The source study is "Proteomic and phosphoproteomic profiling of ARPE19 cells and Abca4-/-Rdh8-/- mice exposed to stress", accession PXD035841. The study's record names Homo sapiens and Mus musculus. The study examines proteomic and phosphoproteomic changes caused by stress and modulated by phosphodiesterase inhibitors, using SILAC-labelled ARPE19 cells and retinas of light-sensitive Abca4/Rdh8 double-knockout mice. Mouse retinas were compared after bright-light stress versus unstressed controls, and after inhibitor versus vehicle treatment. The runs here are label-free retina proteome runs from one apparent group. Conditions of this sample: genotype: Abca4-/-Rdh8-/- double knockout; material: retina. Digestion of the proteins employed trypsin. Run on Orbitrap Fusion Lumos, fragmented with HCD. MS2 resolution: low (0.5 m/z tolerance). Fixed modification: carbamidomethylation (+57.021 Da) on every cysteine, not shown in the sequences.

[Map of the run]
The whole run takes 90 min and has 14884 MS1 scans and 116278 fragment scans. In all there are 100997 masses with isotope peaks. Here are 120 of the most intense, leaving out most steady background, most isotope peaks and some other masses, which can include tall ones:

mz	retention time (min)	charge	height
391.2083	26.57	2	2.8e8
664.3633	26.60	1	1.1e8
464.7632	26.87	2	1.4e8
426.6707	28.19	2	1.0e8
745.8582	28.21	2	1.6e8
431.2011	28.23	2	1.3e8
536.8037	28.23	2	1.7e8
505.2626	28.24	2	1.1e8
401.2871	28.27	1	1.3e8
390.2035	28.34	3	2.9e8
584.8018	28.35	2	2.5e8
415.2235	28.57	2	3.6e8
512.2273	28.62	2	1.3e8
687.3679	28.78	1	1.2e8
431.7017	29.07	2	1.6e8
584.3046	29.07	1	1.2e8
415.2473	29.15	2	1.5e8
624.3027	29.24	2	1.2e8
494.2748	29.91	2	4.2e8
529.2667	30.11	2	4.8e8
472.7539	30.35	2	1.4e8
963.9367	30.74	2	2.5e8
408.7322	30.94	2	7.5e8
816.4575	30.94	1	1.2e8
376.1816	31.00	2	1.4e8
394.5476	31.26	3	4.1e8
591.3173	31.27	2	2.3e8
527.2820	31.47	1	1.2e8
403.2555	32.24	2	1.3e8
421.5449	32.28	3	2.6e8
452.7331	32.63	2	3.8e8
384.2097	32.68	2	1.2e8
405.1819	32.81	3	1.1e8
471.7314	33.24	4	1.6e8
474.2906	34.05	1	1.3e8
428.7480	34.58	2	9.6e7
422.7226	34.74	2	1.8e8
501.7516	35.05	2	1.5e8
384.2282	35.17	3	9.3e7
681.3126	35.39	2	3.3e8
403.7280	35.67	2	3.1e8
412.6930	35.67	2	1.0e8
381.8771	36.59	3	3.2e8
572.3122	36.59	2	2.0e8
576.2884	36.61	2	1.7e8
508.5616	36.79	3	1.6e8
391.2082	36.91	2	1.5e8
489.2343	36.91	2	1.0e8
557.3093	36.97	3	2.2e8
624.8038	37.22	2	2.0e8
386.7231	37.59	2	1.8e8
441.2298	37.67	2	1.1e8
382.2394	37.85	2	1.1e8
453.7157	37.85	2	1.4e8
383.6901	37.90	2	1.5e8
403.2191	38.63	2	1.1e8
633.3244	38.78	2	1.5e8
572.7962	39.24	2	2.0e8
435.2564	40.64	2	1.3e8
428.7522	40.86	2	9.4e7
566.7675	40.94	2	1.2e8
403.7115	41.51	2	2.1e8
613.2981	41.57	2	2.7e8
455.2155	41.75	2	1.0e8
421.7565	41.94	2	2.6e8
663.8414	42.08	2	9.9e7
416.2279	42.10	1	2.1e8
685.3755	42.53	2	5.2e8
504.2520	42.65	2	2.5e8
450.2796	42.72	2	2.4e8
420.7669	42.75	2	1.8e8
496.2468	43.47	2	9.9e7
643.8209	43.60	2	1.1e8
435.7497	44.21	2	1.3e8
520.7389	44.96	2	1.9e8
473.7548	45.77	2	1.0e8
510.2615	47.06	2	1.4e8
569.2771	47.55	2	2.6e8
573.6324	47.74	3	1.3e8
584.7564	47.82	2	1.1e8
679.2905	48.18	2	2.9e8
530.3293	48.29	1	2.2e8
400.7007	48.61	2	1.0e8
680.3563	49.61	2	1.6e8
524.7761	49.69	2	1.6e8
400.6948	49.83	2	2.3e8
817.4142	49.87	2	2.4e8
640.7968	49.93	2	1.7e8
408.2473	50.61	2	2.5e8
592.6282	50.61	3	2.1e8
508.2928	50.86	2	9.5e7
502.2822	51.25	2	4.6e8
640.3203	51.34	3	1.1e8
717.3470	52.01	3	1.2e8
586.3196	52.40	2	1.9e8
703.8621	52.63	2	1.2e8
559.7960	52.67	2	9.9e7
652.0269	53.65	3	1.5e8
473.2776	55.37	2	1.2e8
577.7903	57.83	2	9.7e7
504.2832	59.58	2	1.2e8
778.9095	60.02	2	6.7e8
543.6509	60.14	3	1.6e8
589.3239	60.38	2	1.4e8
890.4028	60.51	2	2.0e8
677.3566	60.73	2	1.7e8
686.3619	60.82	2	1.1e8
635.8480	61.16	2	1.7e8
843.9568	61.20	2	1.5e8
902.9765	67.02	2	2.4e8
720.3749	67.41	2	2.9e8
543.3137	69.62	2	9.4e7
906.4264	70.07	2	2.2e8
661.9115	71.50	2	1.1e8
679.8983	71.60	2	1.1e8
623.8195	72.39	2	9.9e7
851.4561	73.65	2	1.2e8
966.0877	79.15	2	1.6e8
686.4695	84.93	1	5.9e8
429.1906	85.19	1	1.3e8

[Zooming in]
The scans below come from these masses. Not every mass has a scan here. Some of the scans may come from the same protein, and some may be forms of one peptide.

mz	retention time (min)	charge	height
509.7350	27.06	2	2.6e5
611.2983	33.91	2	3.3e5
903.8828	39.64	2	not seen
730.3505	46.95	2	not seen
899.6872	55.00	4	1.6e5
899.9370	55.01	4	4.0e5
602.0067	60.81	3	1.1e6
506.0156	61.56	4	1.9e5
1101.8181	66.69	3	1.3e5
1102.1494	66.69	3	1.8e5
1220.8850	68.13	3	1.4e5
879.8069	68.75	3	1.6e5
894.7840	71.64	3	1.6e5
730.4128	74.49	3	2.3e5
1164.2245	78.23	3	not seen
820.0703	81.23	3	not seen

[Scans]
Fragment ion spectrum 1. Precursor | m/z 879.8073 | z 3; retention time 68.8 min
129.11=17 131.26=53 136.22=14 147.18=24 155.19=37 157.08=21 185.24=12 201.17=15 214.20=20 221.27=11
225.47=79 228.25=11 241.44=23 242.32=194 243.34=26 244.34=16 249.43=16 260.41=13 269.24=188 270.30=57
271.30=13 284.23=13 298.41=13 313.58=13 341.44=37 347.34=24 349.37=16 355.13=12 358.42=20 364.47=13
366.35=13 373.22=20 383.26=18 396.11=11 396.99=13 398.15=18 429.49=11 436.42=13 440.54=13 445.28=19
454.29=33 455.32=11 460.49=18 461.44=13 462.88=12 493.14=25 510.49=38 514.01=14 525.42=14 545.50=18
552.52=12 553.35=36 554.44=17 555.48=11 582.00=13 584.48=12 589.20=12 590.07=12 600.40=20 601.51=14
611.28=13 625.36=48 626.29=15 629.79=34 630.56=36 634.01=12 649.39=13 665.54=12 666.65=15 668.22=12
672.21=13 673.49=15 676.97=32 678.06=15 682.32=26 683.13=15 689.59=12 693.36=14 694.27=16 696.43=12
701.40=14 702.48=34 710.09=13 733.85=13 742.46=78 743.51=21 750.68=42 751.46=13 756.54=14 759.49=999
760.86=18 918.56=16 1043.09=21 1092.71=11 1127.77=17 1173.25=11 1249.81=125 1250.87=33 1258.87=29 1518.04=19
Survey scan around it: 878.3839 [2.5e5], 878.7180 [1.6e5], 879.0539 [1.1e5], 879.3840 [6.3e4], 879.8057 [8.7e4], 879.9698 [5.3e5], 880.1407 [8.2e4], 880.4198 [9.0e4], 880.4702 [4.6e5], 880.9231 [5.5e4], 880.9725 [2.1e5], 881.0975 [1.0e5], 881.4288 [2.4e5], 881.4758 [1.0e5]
What it could be:
1. GVLIAVLDTGVDPGAPGMQVTTDGKPK via the M+1 peak [90%]
Explained peaks:
* 147.18 = y_1
* 1258.87 = y_12
* 742.46 = y_15 2+
* 157.08 = b_2
* 454.29 = b_5
* 553.35 = b_6
* 242.32 = a_3
* 455.32 = b_5 iso1
* 554.44 = b_6 iso1

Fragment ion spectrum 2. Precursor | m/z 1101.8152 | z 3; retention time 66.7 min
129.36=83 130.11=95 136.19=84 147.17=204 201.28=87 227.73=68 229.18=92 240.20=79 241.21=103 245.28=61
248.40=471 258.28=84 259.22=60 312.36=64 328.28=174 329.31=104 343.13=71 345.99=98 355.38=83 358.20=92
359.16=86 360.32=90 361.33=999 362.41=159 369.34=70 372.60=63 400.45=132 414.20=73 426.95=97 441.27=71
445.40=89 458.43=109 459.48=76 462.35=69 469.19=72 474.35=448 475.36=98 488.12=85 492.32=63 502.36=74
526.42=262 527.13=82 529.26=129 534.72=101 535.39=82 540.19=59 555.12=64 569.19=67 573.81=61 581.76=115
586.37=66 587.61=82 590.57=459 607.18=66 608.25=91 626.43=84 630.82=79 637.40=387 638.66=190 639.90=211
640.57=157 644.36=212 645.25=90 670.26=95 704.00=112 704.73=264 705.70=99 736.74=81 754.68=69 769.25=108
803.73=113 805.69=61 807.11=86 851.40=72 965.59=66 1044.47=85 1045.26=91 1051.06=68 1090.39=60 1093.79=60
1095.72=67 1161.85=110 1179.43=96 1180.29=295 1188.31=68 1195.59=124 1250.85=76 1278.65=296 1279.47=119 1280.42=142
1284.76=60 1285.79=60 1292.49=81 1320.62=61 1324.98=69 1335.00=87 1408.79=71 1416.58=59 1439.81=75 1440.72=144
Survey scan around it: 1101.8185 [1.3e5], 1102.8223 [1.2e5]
What it could be:
1. RQDEDYDEQVEESLQDEDDNDVYILTK [99%]
Explained peaks:
* 147.17 = y_1
* 248.40 = y_2
* 361.33 = y_3
* 474.35 = y_4
* 637.40 = y_5
* 965.59 = y_8
* 1195.59 = y_10
* 1439.81 = y_12
* 529.26 = b_4
* 644.36 = b_5
* 526.42 = b_8 2+
* 1179.43 = b_9
* 590.57 = b_9 2+
* 1278.65 = b_10
* 639.90 = b_10 2+
* 1284.76 = b_21 2+
* 130.11 = y_1-NH3
* 136.19 = immonium Y
* 362.41 = y_3 iso1
* 475.36 = y_4 iso1
* 645.25 = b_5 iso1
* 1279.47 = b_10 iso1

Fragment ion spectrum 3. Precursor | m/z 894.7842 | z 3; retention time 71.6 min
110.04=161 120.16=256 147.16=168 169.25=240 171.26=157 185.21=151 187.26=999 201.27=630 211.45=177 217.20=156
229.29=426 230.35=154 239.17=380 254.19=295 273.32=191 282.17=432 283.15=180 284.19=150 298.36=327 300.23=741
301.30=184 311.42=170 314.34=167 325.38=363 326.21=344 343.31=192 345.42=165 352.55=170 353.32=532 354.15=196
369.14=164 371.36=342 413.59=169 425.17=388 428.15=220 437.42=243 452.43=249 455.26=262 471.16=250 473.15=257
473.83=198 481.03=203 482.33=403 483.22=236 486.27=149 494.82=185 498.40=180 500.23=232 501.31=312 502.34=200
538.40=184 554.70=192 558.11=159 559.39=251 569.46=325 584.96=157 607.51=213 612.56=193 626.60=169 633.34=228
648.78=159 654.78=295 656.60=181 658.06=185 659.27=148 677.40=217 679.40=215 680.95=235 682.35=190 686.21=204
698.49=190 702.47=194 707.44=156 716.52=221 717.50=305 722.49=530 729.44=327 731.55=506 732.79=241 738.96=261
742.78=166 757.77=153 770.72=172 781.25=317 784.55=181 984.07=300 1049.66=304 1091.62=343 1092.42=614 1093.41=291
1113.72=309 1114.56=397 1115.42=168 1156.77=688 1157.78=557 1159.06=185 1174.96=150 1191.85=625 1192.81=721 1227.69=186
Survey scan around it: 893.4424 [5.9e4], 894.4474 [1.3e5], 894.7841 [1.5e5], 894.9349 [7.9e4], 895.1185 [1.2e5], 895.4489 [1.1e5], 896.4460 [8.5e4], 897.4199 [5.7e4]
What it could be:
1. EGLAESEPMICHTLPLPEGFQVVK via the M+1 peak [85%]
2. something else [15%]
Explained peaks:
* 147.16 = y_1
* 345.42 = y_3
* 677.40 = y_6
* 1113.72 = y_10
* 1091.62 = y_19 2+
* 1191.85 = y_21 2+
* 187.26 = b_2
* 300.23 = b_3
* 371.36 = b_4
* 500.23 = b_5
* 716.52 = b_7
* 169.25 = b_2-H2O
* 353.32 = b_4-H2O
* 482.33 = b_5-H2O
* 698.49 = b_7-H2O
* 110.04 = immonium H
* 120.16 = immonium F

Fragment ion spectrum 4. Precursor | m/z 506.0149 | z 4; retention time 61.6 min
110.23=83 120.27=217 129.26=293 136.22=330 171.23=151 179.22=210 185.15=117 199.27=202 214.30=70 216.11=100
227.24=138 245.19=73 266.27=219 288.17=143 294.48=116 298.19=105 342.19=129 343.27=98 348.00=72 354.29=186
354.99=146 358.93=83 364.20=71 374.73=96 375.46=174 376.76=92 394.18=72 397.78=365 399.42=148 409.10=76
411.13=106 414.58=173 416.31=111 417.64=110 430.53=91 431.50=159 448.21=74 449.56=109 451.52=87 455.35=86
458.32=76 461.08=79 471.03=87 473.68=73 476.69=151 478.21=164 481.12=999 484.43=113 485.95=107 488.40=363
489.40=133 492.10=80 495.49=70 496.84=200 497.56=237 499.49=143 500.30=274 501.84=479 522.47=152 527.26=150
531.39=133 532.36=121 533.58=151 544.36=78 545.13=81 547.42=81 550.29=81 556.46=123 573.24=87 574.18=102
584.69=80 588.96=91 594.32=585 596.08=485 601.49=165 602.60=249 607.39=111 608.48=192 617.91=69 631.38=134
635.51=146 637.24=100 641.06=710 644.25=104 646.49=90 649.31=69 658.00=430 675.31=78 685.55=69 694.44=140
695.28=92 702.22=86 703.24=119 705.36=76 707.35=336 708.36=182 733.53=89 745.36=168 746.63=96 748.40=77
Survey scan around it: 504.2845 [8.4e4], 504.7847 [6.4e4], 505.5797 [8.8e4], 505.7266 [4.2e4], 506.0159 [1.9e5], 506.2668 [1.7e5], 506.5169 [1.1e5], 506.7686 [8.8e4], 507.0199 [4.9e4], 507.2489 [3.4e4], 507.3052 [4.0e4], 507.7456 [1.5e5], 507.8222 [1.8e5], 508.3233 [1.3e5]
What it could be:
1. TPEDIFKPTN(+0.98)GIIYHFK [90%]
Explained peaks:
* 594.32 = y_4
* 707.35 = y_5
* 496.84 = y_8 2+
* 547.42 = y_9 2+
* 596.08 = y_10 2+
* 397.78 = y_10 3+
* 733.53 = y_12 2+
* 641.06 = y_16 3+
* 703.24 = b_6
* 601.49 = b_11 2+
* 658.00 = b_12 2+
* 705.36 = b_13-H2O 2+
* 675.31 = a_6
* 501.84 = precursor-H2O 4+
* 120.27 = immonium F
* 136.22 = immonium Y
* 708.36 = y_5 iso1

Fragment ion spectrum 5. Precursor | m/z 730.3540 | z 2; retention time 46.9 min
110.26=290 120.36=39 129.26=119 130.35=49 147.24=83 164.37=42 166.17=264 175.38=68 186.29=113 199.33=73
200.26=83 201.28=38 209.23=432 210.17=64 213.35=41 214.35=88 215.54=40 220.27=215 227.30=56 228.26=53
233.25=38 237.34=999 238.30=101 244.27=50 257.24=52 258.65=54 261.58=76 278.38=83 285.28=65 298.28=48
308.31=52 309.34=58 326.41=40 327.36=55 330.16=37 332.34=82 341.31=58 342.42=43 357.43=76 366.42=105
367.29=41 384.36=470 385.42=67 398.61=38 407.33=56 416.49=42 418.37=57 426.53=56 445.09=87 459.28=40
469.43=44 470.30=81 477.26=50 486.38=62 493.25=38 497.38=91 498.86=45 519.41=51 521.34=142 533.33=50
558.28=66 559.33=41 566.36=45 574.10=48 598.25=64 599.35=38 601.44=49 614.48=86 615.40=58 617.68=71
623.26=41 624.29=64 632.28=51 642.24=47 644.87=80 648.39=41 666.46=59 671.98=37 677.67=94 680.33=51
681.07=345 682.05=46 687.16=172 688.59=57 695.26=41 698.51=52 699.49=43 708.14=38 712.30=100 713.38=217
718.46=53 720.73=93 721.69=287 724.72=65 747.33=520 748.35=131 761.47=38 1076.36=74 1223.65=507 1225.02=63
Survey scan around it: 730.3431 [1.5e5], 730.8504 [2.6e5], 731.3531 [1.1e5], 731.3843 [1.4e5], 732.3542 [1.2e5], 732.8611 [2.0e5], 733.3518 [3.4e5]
What it could be:
1. VHFLTDPENEMK [90%]
Explained peaks:
* 147.24 = y_1
* 278.38 = y_2
* 407.33 = y_3
* 521.34 = y_4
* 747.33 = y_6
* 1223.65 = y_10
* 681.07 = y_11 2+
* 237.34 = b_2
* 384.36 = b_3
* 497.38 = b_4
* 713.38 = b_6
* 470.30 = b_8 2+
* 129.26 = y_1-H2O
* 366.42 = b_3-H2O
* 209.23 = a_2
* 469.43 = a_4
* 721.69 = precursor-H2O 2+
* 110.26 = immonium H
* 385.42 = b_3 iso1
* 748.35 = y_6 iso1

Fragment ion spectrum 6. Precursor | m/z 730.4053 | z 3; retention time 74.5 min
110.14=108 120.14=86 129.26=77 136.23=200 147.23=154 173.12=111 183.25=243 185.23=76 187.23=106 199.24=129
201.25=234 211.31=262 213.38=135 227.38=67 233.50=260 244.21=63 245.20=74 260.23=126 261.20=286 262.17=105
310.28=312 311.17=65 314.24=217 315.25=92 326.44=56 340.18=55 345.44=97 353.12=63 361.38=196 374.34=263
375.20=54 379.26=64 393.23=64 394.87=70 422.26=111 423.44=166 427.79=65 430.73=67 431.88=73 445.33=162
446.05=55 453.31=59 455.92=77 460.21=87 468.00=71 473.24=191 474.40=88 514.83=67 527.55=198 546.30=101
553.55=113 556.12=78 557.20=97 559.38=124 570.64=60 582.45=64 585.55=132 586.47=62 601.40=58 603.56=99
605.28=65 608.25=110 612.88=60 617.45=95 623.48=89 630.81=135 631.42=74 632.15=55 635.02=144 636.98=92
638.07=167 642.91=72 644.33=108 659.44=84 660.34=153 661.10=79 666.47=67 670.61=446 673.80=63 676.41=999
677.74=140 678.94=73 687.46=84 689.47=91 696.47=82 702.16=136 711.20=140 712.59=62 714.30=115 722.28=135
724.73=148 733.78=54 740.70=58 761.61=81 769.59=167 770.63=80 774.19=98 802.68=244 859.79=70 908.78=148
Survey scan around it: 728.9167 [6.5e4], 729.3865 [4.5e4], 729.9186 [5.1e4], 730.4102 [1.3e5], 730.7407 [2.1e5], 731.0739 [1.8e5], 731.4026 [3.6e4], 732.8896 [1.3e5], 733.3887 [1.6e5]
What it could be:
1. YPIVLGYDSQHFVPLVTLK [99%]
Explained peaks:
* 147.23 = y_1
* 260.23 = y_2
* 361.38 = y_3
* 670.61 = y_6
* 769.59 = y_7
* 527.55 = y_9 2+
* 635.02 = y_11 2+
* 774.19 = y_13 2+
* 802.68 = y_14 2+
* 908.78 = y_16 2+
* 676.41 = y_18 3+
* 261.20 = b_2
* 374.34 = b_3
* 711.20 = b_12 2+
* 724.73 = precursor-H2O 3+
* 110.14 = immonium H
* 120.14 = immonium F
* 375.20 = b_3 iso1
* 770.63 = y_7 iso1

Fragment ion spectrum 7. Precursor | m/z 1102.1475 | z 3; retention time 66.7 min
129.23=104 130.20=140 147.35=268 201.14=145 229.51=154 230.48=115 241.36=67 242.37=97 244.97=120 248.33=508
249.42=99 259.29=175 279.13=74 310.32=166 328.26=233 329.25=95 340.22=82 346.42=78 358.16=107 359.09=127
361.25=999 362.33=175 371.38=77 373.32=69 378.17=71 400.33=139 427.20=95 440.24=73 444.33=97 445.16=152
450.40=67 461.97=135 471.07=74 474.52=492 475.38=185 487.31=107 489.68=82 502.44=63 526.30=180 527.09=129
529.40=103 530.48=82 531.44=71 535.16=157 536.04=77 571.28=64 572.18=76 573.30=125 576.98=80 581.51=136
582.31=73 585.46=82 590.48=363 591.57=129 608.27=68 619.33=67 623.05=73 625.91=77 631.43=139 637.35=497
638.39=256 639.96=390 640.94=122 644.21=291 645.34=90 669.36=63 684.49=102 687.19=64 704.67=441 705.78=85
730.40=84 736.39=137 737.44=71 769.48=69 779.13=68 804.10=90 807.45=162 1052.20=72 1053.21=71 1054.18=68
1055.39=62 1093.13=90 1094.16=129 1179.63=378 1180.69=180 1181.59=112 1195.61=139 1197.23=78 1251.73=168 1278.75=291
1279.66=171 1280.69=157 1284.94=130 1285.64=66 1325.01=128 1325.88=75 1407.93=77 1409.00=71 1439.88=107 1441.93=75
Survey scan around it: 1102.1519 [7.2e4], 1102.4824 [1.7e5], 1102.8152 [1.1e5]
What it could be:
1. RQDEDYDEQVEESLQDEDDNDVYILTK via the M+1 peak [35%]
2. RQDEDYDEQVEESLQ(+0.98)DEDDNDVYILTK [20%]
3. RQDEDYDEQ(+0.98)VEESLQDEDDNDVYILTK [20%]
4. something else [25%]
Explained peaks (top candidate):
* 147.35 = y_1
* 248.33 = y_2
* 361.25 = y_3
* 474.52 = y_4
* 637.35 = y_5
* 1195.61 = y_10
* 1439.88 = y_12
* 400.33 = b_3
* 529.40 = b_4
* 807.45 = b_6
* 461.97 = b_7 2+
* 526.30 = b_8 2+
* 1179.63 = b_9
* 590.48 = b_9 2+
* 1278.75 = b_10
* 639.96 = b_10 2+
* 704.67 = b_11 2+
* 1284.94 = b_21 2+
* 130.20 = y_1-NH3
* 129.23 = a_1 or y_1-H2O
* 362.33 = y_3 iso1
* 475.38 = y_4 iso1
* 638.39 = y_5 iso1
* 1180.69 = b_9 iso1
* 1279.66 = b_10 iso1

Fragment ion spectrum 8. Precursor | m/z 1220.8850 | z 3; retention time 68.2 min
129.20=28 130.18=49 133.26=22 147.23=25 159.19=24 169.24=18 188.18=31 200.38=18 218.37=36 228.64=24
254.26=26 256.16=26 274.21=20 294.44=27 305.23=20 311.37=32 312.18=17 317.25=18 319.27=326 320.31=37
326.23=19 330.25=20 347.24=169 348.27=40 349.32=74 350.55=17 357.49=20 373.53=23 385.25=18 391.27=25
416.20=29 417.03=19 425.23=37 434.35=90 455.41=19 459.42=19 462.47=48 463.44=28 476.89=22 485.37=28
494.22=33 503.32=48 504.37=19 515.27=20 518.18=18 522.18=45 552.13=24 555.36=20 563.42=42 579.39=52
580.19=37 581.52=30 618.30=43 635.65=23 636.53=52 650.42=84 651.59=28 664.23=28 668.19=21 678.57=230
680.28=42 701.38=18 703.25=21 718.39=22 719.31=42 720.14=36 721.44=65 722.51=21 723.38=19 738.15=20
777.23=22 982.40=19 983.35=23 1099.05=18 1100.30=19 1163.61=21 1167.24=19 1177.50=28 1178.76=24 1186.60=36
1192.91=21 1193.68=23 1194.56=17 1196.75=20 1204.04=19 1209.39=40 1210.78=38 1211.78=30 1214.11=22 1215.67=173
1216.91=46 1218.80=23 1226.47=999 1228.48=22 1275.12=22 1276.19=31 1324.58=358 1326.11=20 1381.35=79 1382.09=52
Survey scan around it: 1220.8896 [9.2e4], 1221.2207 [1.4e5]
What it could be:
1. CWSSDTYNPVPGVMHGVPSSNN(+0.98)YQGGFGTTLMAK [40%]
2. CWSSDTYNPVPGVMHGVPSSN(+0.98)NYQGGFGTTLMAK [35%]
3. CWSSDTYNPVPGVMHGVPSSNNYQ(+0.98)GGFGTTLMAK [5%]
4. something else [20%]
Explained peaks (top candidate):
* 147.23 = y_1
* 218.37 = y_2
* 349.32 = y_3
* 462.47 = y_4
* 563.42 = y_5
* 721.44 = y_7
* 1226.47 = y_24 2+
* 1324.58 = y_26 2+
* 1381.35 = y_27 2+
* 347.24 = b_2
* 434.35 = b_3
* 1210.78 = b_10
* 129.20 = y_1-H2O
* 130.18 = y_1-NH3
* 416.20 = b_3-H2O
* 503.32 = b_4-H2O
* 618.30 = b_5-H2O
* 319.27 = a_2
* 159.19 = immonium W
* 504.37 = b_4-H2O iso1
* 722.51 = y_7 iso1
* 1211.78 = b_10 iso1

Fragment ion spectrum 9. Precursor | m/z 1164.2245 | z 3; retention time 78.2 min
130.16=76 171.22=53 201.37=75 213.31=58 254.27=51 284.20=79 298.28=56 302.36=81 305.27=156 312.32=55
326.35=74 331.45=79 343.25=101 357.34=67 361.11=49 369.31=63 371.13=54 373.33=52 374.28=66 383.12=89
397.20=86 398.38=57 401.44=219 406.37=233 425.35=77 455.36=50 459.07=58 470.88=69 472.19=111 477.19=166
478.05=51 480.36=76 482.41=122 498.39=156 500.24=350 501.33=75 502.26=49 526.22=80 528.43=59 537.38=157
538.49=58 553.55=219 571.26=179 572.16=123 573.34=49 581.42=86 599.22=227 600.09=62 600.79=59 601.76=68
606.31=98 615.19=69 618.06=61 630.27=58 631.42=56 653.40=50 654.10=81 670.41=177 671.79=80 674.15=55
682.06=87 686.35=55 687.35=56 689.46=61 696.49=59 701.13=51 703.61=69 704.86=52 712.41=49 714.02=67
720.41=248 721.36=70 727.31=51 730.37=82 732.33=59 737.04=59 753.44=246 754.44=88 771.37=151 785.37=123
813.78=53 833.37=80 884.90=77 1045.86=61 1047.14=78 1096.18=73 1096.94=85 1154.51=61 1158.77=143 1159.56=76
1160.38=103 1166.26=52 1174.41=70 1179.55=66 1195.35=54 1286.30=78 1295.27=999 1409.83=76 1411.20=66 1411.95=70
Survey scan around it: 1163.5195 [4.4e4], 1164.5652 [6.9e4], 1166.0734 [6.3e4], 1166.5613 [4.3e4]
What it could be:
1. VTEAVVATMPEGLTPDLVQ(+0.98)EACESELNEATGTK [50%]
2. VTEAVVATMPEGLTPDLVQEACESELNEATGTK via the M+1 peak [15%]
3. something else [35%]
Explained peaks (top candidate):
* 305.27 = y_3
* 406.37 = y_4
* 477.19 = y_5
* 606.31 = y_6
* 720.41 = y_7
* 833.37 = y_8
* 1409.83 = y_13
* 1096.94 = y_20 2+
* 1295.27 = y_24 2+
* 1411.20 = y_26 2+
* 401.44 = b_4
* 500.24 = b_5
* 599.22 = b_6
* 670.41 = b_7
* 771.37 = b_8
* 383.12 = b_4-H2O
* 581.42 = b_6-H2O
* 753.44 = b_8-H2O
* 571.26 = a_6
* 478.05 = y_5 iso1
* 501.33 = b_5 iso1
* 600.09 = b_6 iso1
* 721.36 = y_7 iso1
* 754.44 = b_8-H2O iso1

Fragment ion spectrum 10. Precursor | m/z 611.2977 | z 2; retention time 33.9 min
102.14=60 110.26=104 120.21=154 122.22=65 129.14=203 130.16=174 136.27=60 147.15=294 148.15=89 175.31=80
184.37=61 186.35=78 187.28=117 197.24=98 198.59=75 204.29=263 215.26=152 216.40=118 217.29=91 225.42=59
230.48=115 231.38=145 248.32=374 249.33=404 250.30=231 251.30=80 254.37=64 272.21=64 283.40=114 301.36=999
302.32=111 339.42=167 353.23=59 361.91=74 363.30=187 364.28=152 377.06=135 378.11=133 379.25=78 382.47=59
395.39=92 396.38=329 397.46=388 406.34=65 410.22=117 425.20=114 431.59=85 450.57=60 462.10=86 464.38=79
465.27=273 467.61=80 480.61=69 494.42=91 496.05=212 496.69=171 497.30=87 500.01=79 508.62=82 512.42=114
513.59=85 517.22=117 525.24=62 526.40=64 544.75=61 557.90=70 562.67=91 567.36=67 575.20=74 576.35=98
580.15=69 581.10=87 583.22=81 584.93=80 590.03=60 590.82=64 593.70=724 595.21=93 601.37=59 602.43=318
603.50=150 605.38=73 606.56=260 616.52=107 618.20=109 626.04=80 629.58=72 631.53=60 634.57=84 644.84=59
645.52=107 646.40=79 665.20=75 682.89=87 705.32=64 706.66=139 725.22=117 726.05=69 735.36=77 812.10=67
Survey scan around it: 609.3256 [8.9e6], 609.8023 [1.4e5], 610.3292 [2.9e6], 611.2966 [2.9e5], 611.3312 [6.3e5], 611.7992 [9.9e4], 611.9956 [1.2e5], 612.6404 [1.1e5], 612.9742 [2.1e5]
What it could be:
1. (-17.03)-QINASHTADPGK [98%]
Explained peaks:
* 147.15 = y_1
* 204.29 = y_2
* 301.36 = y_3
* 225.42 = b_2
* 339.42 = b_3
* 410.22 = b_4
* 497.30 = b_5
* 634.57 = b_6
* 735.36 = b_7
* 129.14 = y_1-H2O
* 186.35 = y_2-H2O
* 187.28 = y_2-NH3
* 283.40 = y_3-H2O
* 197.24 = a_2
* 382.47 = a_4
* 602.43 = precursor-H2O 2+
* 110.26 = immonium H

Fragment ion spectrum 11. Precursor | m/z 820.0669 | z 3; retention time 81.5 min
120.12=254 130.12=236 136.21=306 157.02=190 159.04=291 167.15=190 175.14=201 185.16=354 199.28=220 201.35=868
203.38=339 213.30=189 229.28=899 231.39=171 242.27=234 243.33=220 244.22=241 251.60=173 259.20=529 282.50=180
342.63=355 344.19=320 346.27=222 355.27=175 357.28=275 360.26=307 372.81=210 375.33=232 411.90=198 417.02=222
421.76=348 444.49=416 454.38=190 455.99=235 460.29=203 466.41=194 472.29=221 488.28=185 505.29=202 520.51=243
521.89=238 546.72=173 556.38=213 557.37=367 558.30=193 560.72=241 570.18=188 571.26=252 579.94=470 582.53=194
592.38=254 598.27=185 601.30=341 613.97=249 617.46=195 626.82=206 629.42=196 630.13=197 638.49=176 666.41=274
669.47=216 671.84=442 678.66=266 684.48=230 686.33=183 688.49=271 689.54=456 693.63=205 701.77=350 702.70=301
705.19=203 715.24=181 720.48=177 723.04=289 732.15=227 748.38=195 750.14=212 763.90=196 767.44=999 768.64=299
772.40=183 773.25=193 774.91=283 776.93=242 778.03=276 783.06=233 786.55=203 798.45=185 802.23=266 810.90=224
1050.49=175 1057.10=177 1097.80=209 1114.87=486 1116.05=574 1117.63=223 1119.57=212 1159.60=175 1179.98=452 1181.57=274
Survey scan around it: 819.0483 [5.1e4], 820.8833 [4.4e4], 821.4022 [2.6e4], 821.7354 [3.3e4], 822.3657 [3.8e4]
What it could be:
1. VEDGAEELEDLVHFSVSELPSR via the M+1 peak [98%]
Explained peaks:
* 175.14 = y_1
* 688.49 = y_6
* 579.94 = y_10 2+
* 629.42 = y_11 2+
* 1114.87 = y_20 2+
* 1179.98 = y_21 2+
* 229.28 = b_2
* 344.19 = b_3
* 244.22 = y_2-H2O
* 201.35 = a_2 or b_4 2+
* 472.29 = y_4 or b_5
* 601.30 = y_5 or b_6
* 120.12 = immonium F

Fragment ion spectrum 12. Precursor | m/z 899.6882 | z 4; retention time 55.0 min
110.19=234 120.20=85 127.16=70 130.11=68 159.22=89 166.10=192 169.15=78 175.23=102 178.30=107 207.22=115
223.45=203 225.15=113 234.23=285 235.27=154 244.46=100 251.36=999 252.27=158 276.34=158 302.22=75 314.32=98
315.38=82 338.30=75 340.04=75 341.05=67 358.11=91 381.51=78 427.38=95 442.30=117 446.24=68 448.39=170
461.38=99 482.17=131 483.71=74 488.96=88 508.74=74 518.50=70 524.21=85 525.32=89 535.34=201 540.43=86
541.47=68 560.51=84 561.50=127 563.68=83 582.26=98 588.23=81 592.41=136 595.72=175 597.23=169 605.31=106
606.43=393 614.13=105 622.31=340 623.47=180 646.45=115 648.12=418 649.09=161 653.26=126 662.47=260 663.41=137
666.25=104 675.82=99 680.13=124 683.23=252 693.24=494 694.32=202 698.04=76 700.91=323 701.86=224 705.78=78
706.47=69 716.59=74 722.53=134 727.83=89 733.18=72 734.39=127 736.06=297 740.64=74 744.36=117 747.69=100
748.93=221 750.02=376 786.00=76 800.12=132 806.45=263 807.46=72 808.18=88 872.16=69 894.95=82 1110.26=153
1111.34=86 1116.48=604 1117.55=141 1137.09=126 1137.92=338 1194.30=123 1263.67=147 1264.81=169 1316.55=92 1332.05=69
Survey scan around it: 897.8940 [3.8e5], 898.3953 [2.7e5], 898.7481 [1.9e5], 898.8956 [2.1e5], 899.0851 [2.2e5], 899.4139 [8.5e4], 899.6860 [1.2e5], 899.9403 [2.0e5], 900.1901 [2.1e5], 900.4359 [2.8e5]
What it could be:
1. LHSFESHKDEIFQVQWSPHNETILASSGTDR [99%]
Explained peaks:
* 175.23 = y_1
* 448.39 = y_4
* 535.34 = y_5
* 622.31 = y_6
* 693.24 = y_7
* 806.45 = y_8
* 1263.67 = y_12
* 1137.09 = y_20 2+
* 251.36 = b_2
* 338.30 = b_3
* 483.71 = b_8 2+
* 662.47 = b_11 2+
* 736.06 = b_12 2+
* 800.12 = b_13 2+
* 605.31 = y_6-NH3
* 110.19 = immonium H
* 120.20 = immonium F
* 159.22 = immonium W
* 623.47 = y_6 iso1
* 694.32 = y_7 iso1
* 807.46 = y_8 iso1

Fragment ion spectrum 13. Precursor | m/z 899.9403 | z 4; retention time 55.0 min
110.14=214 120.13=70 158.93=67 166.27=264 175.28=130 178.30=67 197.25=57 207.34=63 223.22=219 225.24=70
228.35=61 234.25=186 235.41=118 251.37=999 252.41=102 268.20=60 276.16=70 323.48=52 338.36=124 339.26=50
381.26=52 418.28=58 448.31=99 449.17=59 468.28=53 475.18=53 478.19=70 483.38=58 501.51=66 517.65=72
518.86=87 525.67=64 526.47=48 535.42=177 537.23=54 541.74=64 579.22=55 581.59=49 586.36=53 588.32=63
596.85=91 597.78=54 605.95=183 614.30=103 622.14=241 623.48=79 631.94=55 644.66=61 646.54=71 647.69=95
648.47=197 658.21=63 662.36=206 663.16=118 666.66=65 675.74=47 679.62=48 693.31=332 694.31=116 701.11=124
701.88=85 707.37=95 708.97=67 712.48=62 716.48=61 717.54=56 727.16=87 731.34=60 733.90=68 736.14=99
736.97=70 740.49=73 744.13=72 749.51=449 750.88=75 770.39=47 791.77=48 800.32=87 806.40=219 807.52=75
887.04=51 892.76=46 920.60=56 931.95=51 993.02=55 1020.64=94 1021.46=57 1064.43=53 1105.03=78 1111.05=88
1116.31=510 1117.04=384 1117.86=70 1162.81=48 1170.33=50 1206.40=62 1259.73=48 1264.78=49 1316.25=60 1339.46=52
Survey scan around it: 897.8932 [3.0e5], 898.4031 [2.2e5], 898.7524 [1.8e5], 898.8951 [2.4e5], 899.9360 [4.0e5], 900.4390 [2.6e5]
What it could be:
1. LHSFESHKDEIFQVQWSPHNETILASSGTDR via the M+1 peak [75%]
2. LHSFESHKDEIFQ(+0.98)VQWSPHNETILASSGTDR [5%]
3. LHSFESHKDEIFQVQWSPHN(+0.98)ETILASSGTDR [5%]
4. something else [15%]
Explained peaks (top candidate):
* 175.28 = y_1
* 448.31 = y_4
* 535.42 = y_5
* 622.14 = y_6
* 693.31 = y_7
* 806.40 = y_8
* 1020.64 = y_10
* 749.51 = y_14 2+
* 1116.31 = y_29 3+
* 251.37 = b_2
* 338.36 = b_3
* 614.30 = b_5
* 605.95 = b_10 2+
* 662.36 = b_11 2+
* 736.14 = b_12 2+
* 800.32 = b_13 2+
* 223.22 = a_2
* 110.14 = immonium H
* 120.13 = immonium F
* 694.31 = y_7 iso1
* 807.52 = y_8 iso1
* 1021.46 = y_10 iso1

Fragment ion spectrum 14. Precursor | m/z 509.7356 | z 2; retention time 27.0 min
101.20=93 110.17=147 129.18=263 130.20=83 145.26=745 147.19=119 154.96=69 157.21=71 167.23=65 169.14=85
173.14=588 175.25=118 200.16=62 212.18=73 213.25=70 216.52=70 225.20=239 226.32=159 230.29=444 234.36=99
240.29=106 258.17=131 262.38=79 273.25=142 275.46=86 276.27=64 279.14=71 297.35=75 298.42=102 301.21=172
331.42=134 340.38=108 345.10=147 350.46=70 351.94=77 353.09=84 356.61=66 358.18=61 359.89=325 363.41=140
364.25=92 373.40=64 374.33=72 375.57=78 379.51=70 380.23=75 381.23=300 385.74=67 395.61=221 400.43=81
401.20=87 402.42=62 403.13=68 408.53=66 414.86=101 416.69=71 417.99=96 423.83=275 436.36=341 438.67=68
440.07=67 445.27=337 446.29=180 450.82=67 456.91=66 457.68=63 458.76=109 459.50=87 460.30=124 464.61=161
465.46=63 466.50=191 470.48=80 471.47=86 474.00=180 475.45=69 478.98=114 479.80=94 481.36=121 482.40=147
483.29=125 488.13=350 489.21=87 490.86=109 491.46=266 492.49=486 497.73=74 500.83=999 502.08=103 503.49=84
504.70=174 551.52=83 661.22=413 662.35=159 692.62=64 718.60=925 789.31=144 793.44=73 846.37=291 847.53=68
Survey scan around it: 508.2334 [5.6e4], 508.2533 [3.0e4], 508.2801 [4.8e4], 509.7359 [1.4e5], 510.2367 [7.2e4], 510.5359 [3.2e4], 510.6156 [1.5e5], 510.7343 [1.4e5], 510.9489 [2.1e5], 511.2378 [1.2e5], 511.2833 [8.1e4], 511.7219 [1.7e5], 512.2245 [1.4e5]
What it could be:
1. TAGAGPQCEK [99%]
Explained peaks:
* 147.19 = y_1
* 436.36 = y_3
* 661.22 = y_5
* 331.42 = y_5 2+
* 718.60 = y_6
* 359.89 = y_6 2+
* 789.31 = y_7
* 846.37 = y_8
* 423.83 = y_8 2+
* 459.50 = y_9 2+
* 173.14 = b_2
* 230.29 = b_3
* 301.21 = b_4
* 358.18 = b_5
* 129.18 = y_1-H2O
* 258.17 = y_2-H2O
* 212.18 = b_3-H2O
* 145.26 = a_2
* 273.25 = a_4
* 500.83 = precursor-H2O 2+
* 662.35 = y_5 iso1
* 847.53 = y_8 iso1

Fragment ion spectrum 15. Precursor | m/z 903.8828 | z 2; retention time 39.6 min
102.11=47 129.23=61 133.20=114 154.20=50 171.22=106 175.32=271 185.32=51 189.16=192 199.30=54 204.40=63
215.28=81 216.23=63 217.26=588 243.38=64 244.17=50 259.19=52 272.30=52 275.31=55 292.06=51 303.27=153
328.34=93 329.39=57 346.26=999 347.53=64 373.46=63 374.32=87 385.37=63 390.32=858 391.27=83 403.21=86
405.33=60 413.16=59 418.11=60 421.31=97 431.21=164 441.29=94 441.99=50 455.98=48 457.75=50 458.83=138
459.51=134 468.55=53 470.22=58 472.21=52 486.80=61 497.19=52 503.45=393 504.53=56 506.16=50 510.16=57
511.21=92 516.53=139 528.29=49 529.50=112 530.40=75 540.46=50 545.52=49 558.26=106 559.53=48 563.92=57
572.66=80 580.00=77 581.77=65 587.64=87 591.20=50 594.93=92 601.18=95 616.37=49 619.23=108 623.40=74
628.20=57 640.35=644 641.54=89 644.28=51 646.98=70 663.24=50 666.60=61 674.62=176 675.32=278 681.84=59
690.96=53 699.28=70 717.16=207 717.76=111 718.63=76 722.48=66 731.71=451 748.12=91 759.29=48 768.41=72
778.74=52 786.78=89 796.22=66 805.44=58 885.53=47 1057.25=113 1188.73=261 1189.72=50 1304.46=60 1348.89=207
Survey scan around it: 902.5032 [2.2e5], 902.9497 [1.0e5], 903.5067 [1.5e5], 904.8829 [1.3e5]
What it could be:
1. SEELCMECQHLSQR [99%]
Explained peaks:
* 175.32 = y_1
* 303.27 = y_2
* 390.32 = y_3
* 503.45 = y_4
* 640.35 = y_5
* 768.41 = y_6
* 529.50 = y_8 2+
* 1188.73 = y_9
* 594.93 = y_9 2+
* 1348.89 = y_10
* 731.71 = y_11 2+
* 217.26 = b_2
* 346.26 = b_3
* 459.51 = b_4
* 619.23 = b_5
* 1304.46 = b_10
* 623.40 = y_5-NH3
* 199.30 = b_2-H2O
* 328.34 = b_3-H2O
* 441.29 = b_4-H2O
* 601.18 = b_5-H2O
* 189.16 = a_2
* 431.21 = a_4
* 391.27 = y_3 iso1
* 504.53 = y_4 iso1
* 641.54 = y_5 iso1
* 1189.72 = y_9 iso1

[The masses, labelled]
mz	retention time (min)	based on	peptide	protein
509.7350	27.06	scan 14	TAGAGPQCEK	Hpf1
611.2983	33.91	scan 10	(-17.03)-QINASHTADPGK	Tnfaip3
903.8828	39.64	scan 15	SEELCMECQHLSQR	Tnfaip3
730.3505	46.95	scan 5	VHFLTDPENEMK	Tnfaip3
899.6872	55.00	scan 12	LHSFESHKDEIFQVQWSPHNETILASSGTDR	Rbbp4
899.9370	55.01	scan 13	LHSFESHKDEIFQVQWSPHNETILASSGTDR via the M+1 peak (modification uncertain)	Rbbp4
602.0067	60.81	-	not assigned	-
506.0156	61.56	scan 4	TPEDIFKPTN(+0.98)GIIYHFK	Tnfaip3
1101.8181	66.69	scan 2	RQDEDYDEQVEESLQDEDDNDVYILTK	Ipo5
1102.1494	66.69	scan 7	RQDEDYDEQVEESLQDEDDNDVYILTK via the M+1 peak (only a guess)	Ipo5, if the peptide is right
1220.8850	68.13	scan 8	CWSSDTYNPVPGVMHGVPSSNN(+0.98)YQGGFGTTLMAK (site uncertain)	Hibadh
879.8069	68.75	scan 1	GVLIAVLDTGVDPGAPGMQVTTDGKPK via the M+1 peak	Tpp2
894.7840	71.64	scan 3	EGLAESEPMICHTLPLPEGFQVVK via the M+1 peak	Ctcf
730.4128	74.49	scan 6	YPIVLGYDSQHFVPLVTLK	Tnfaip3
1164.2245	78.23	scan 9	VTEAVVATMPEGLTPDLVQ(+0.98)EACESELNEATGTK (uncertain)	Rtn4, if the peptide is right
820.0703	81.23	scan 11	VEDGAEELEDLVHFSVSELPSR via the M+1 peak	Klhl18

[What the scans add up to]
- Scans 4, 5, 6, 10 and 15: 5 peptides of Tumor necrosis factor alpha-induced protein 3 (Tnfaip3, Q60769). These scans cover residues 25-41, 246-264, 288-299, 494-505 and 714-727 of its 775 residues.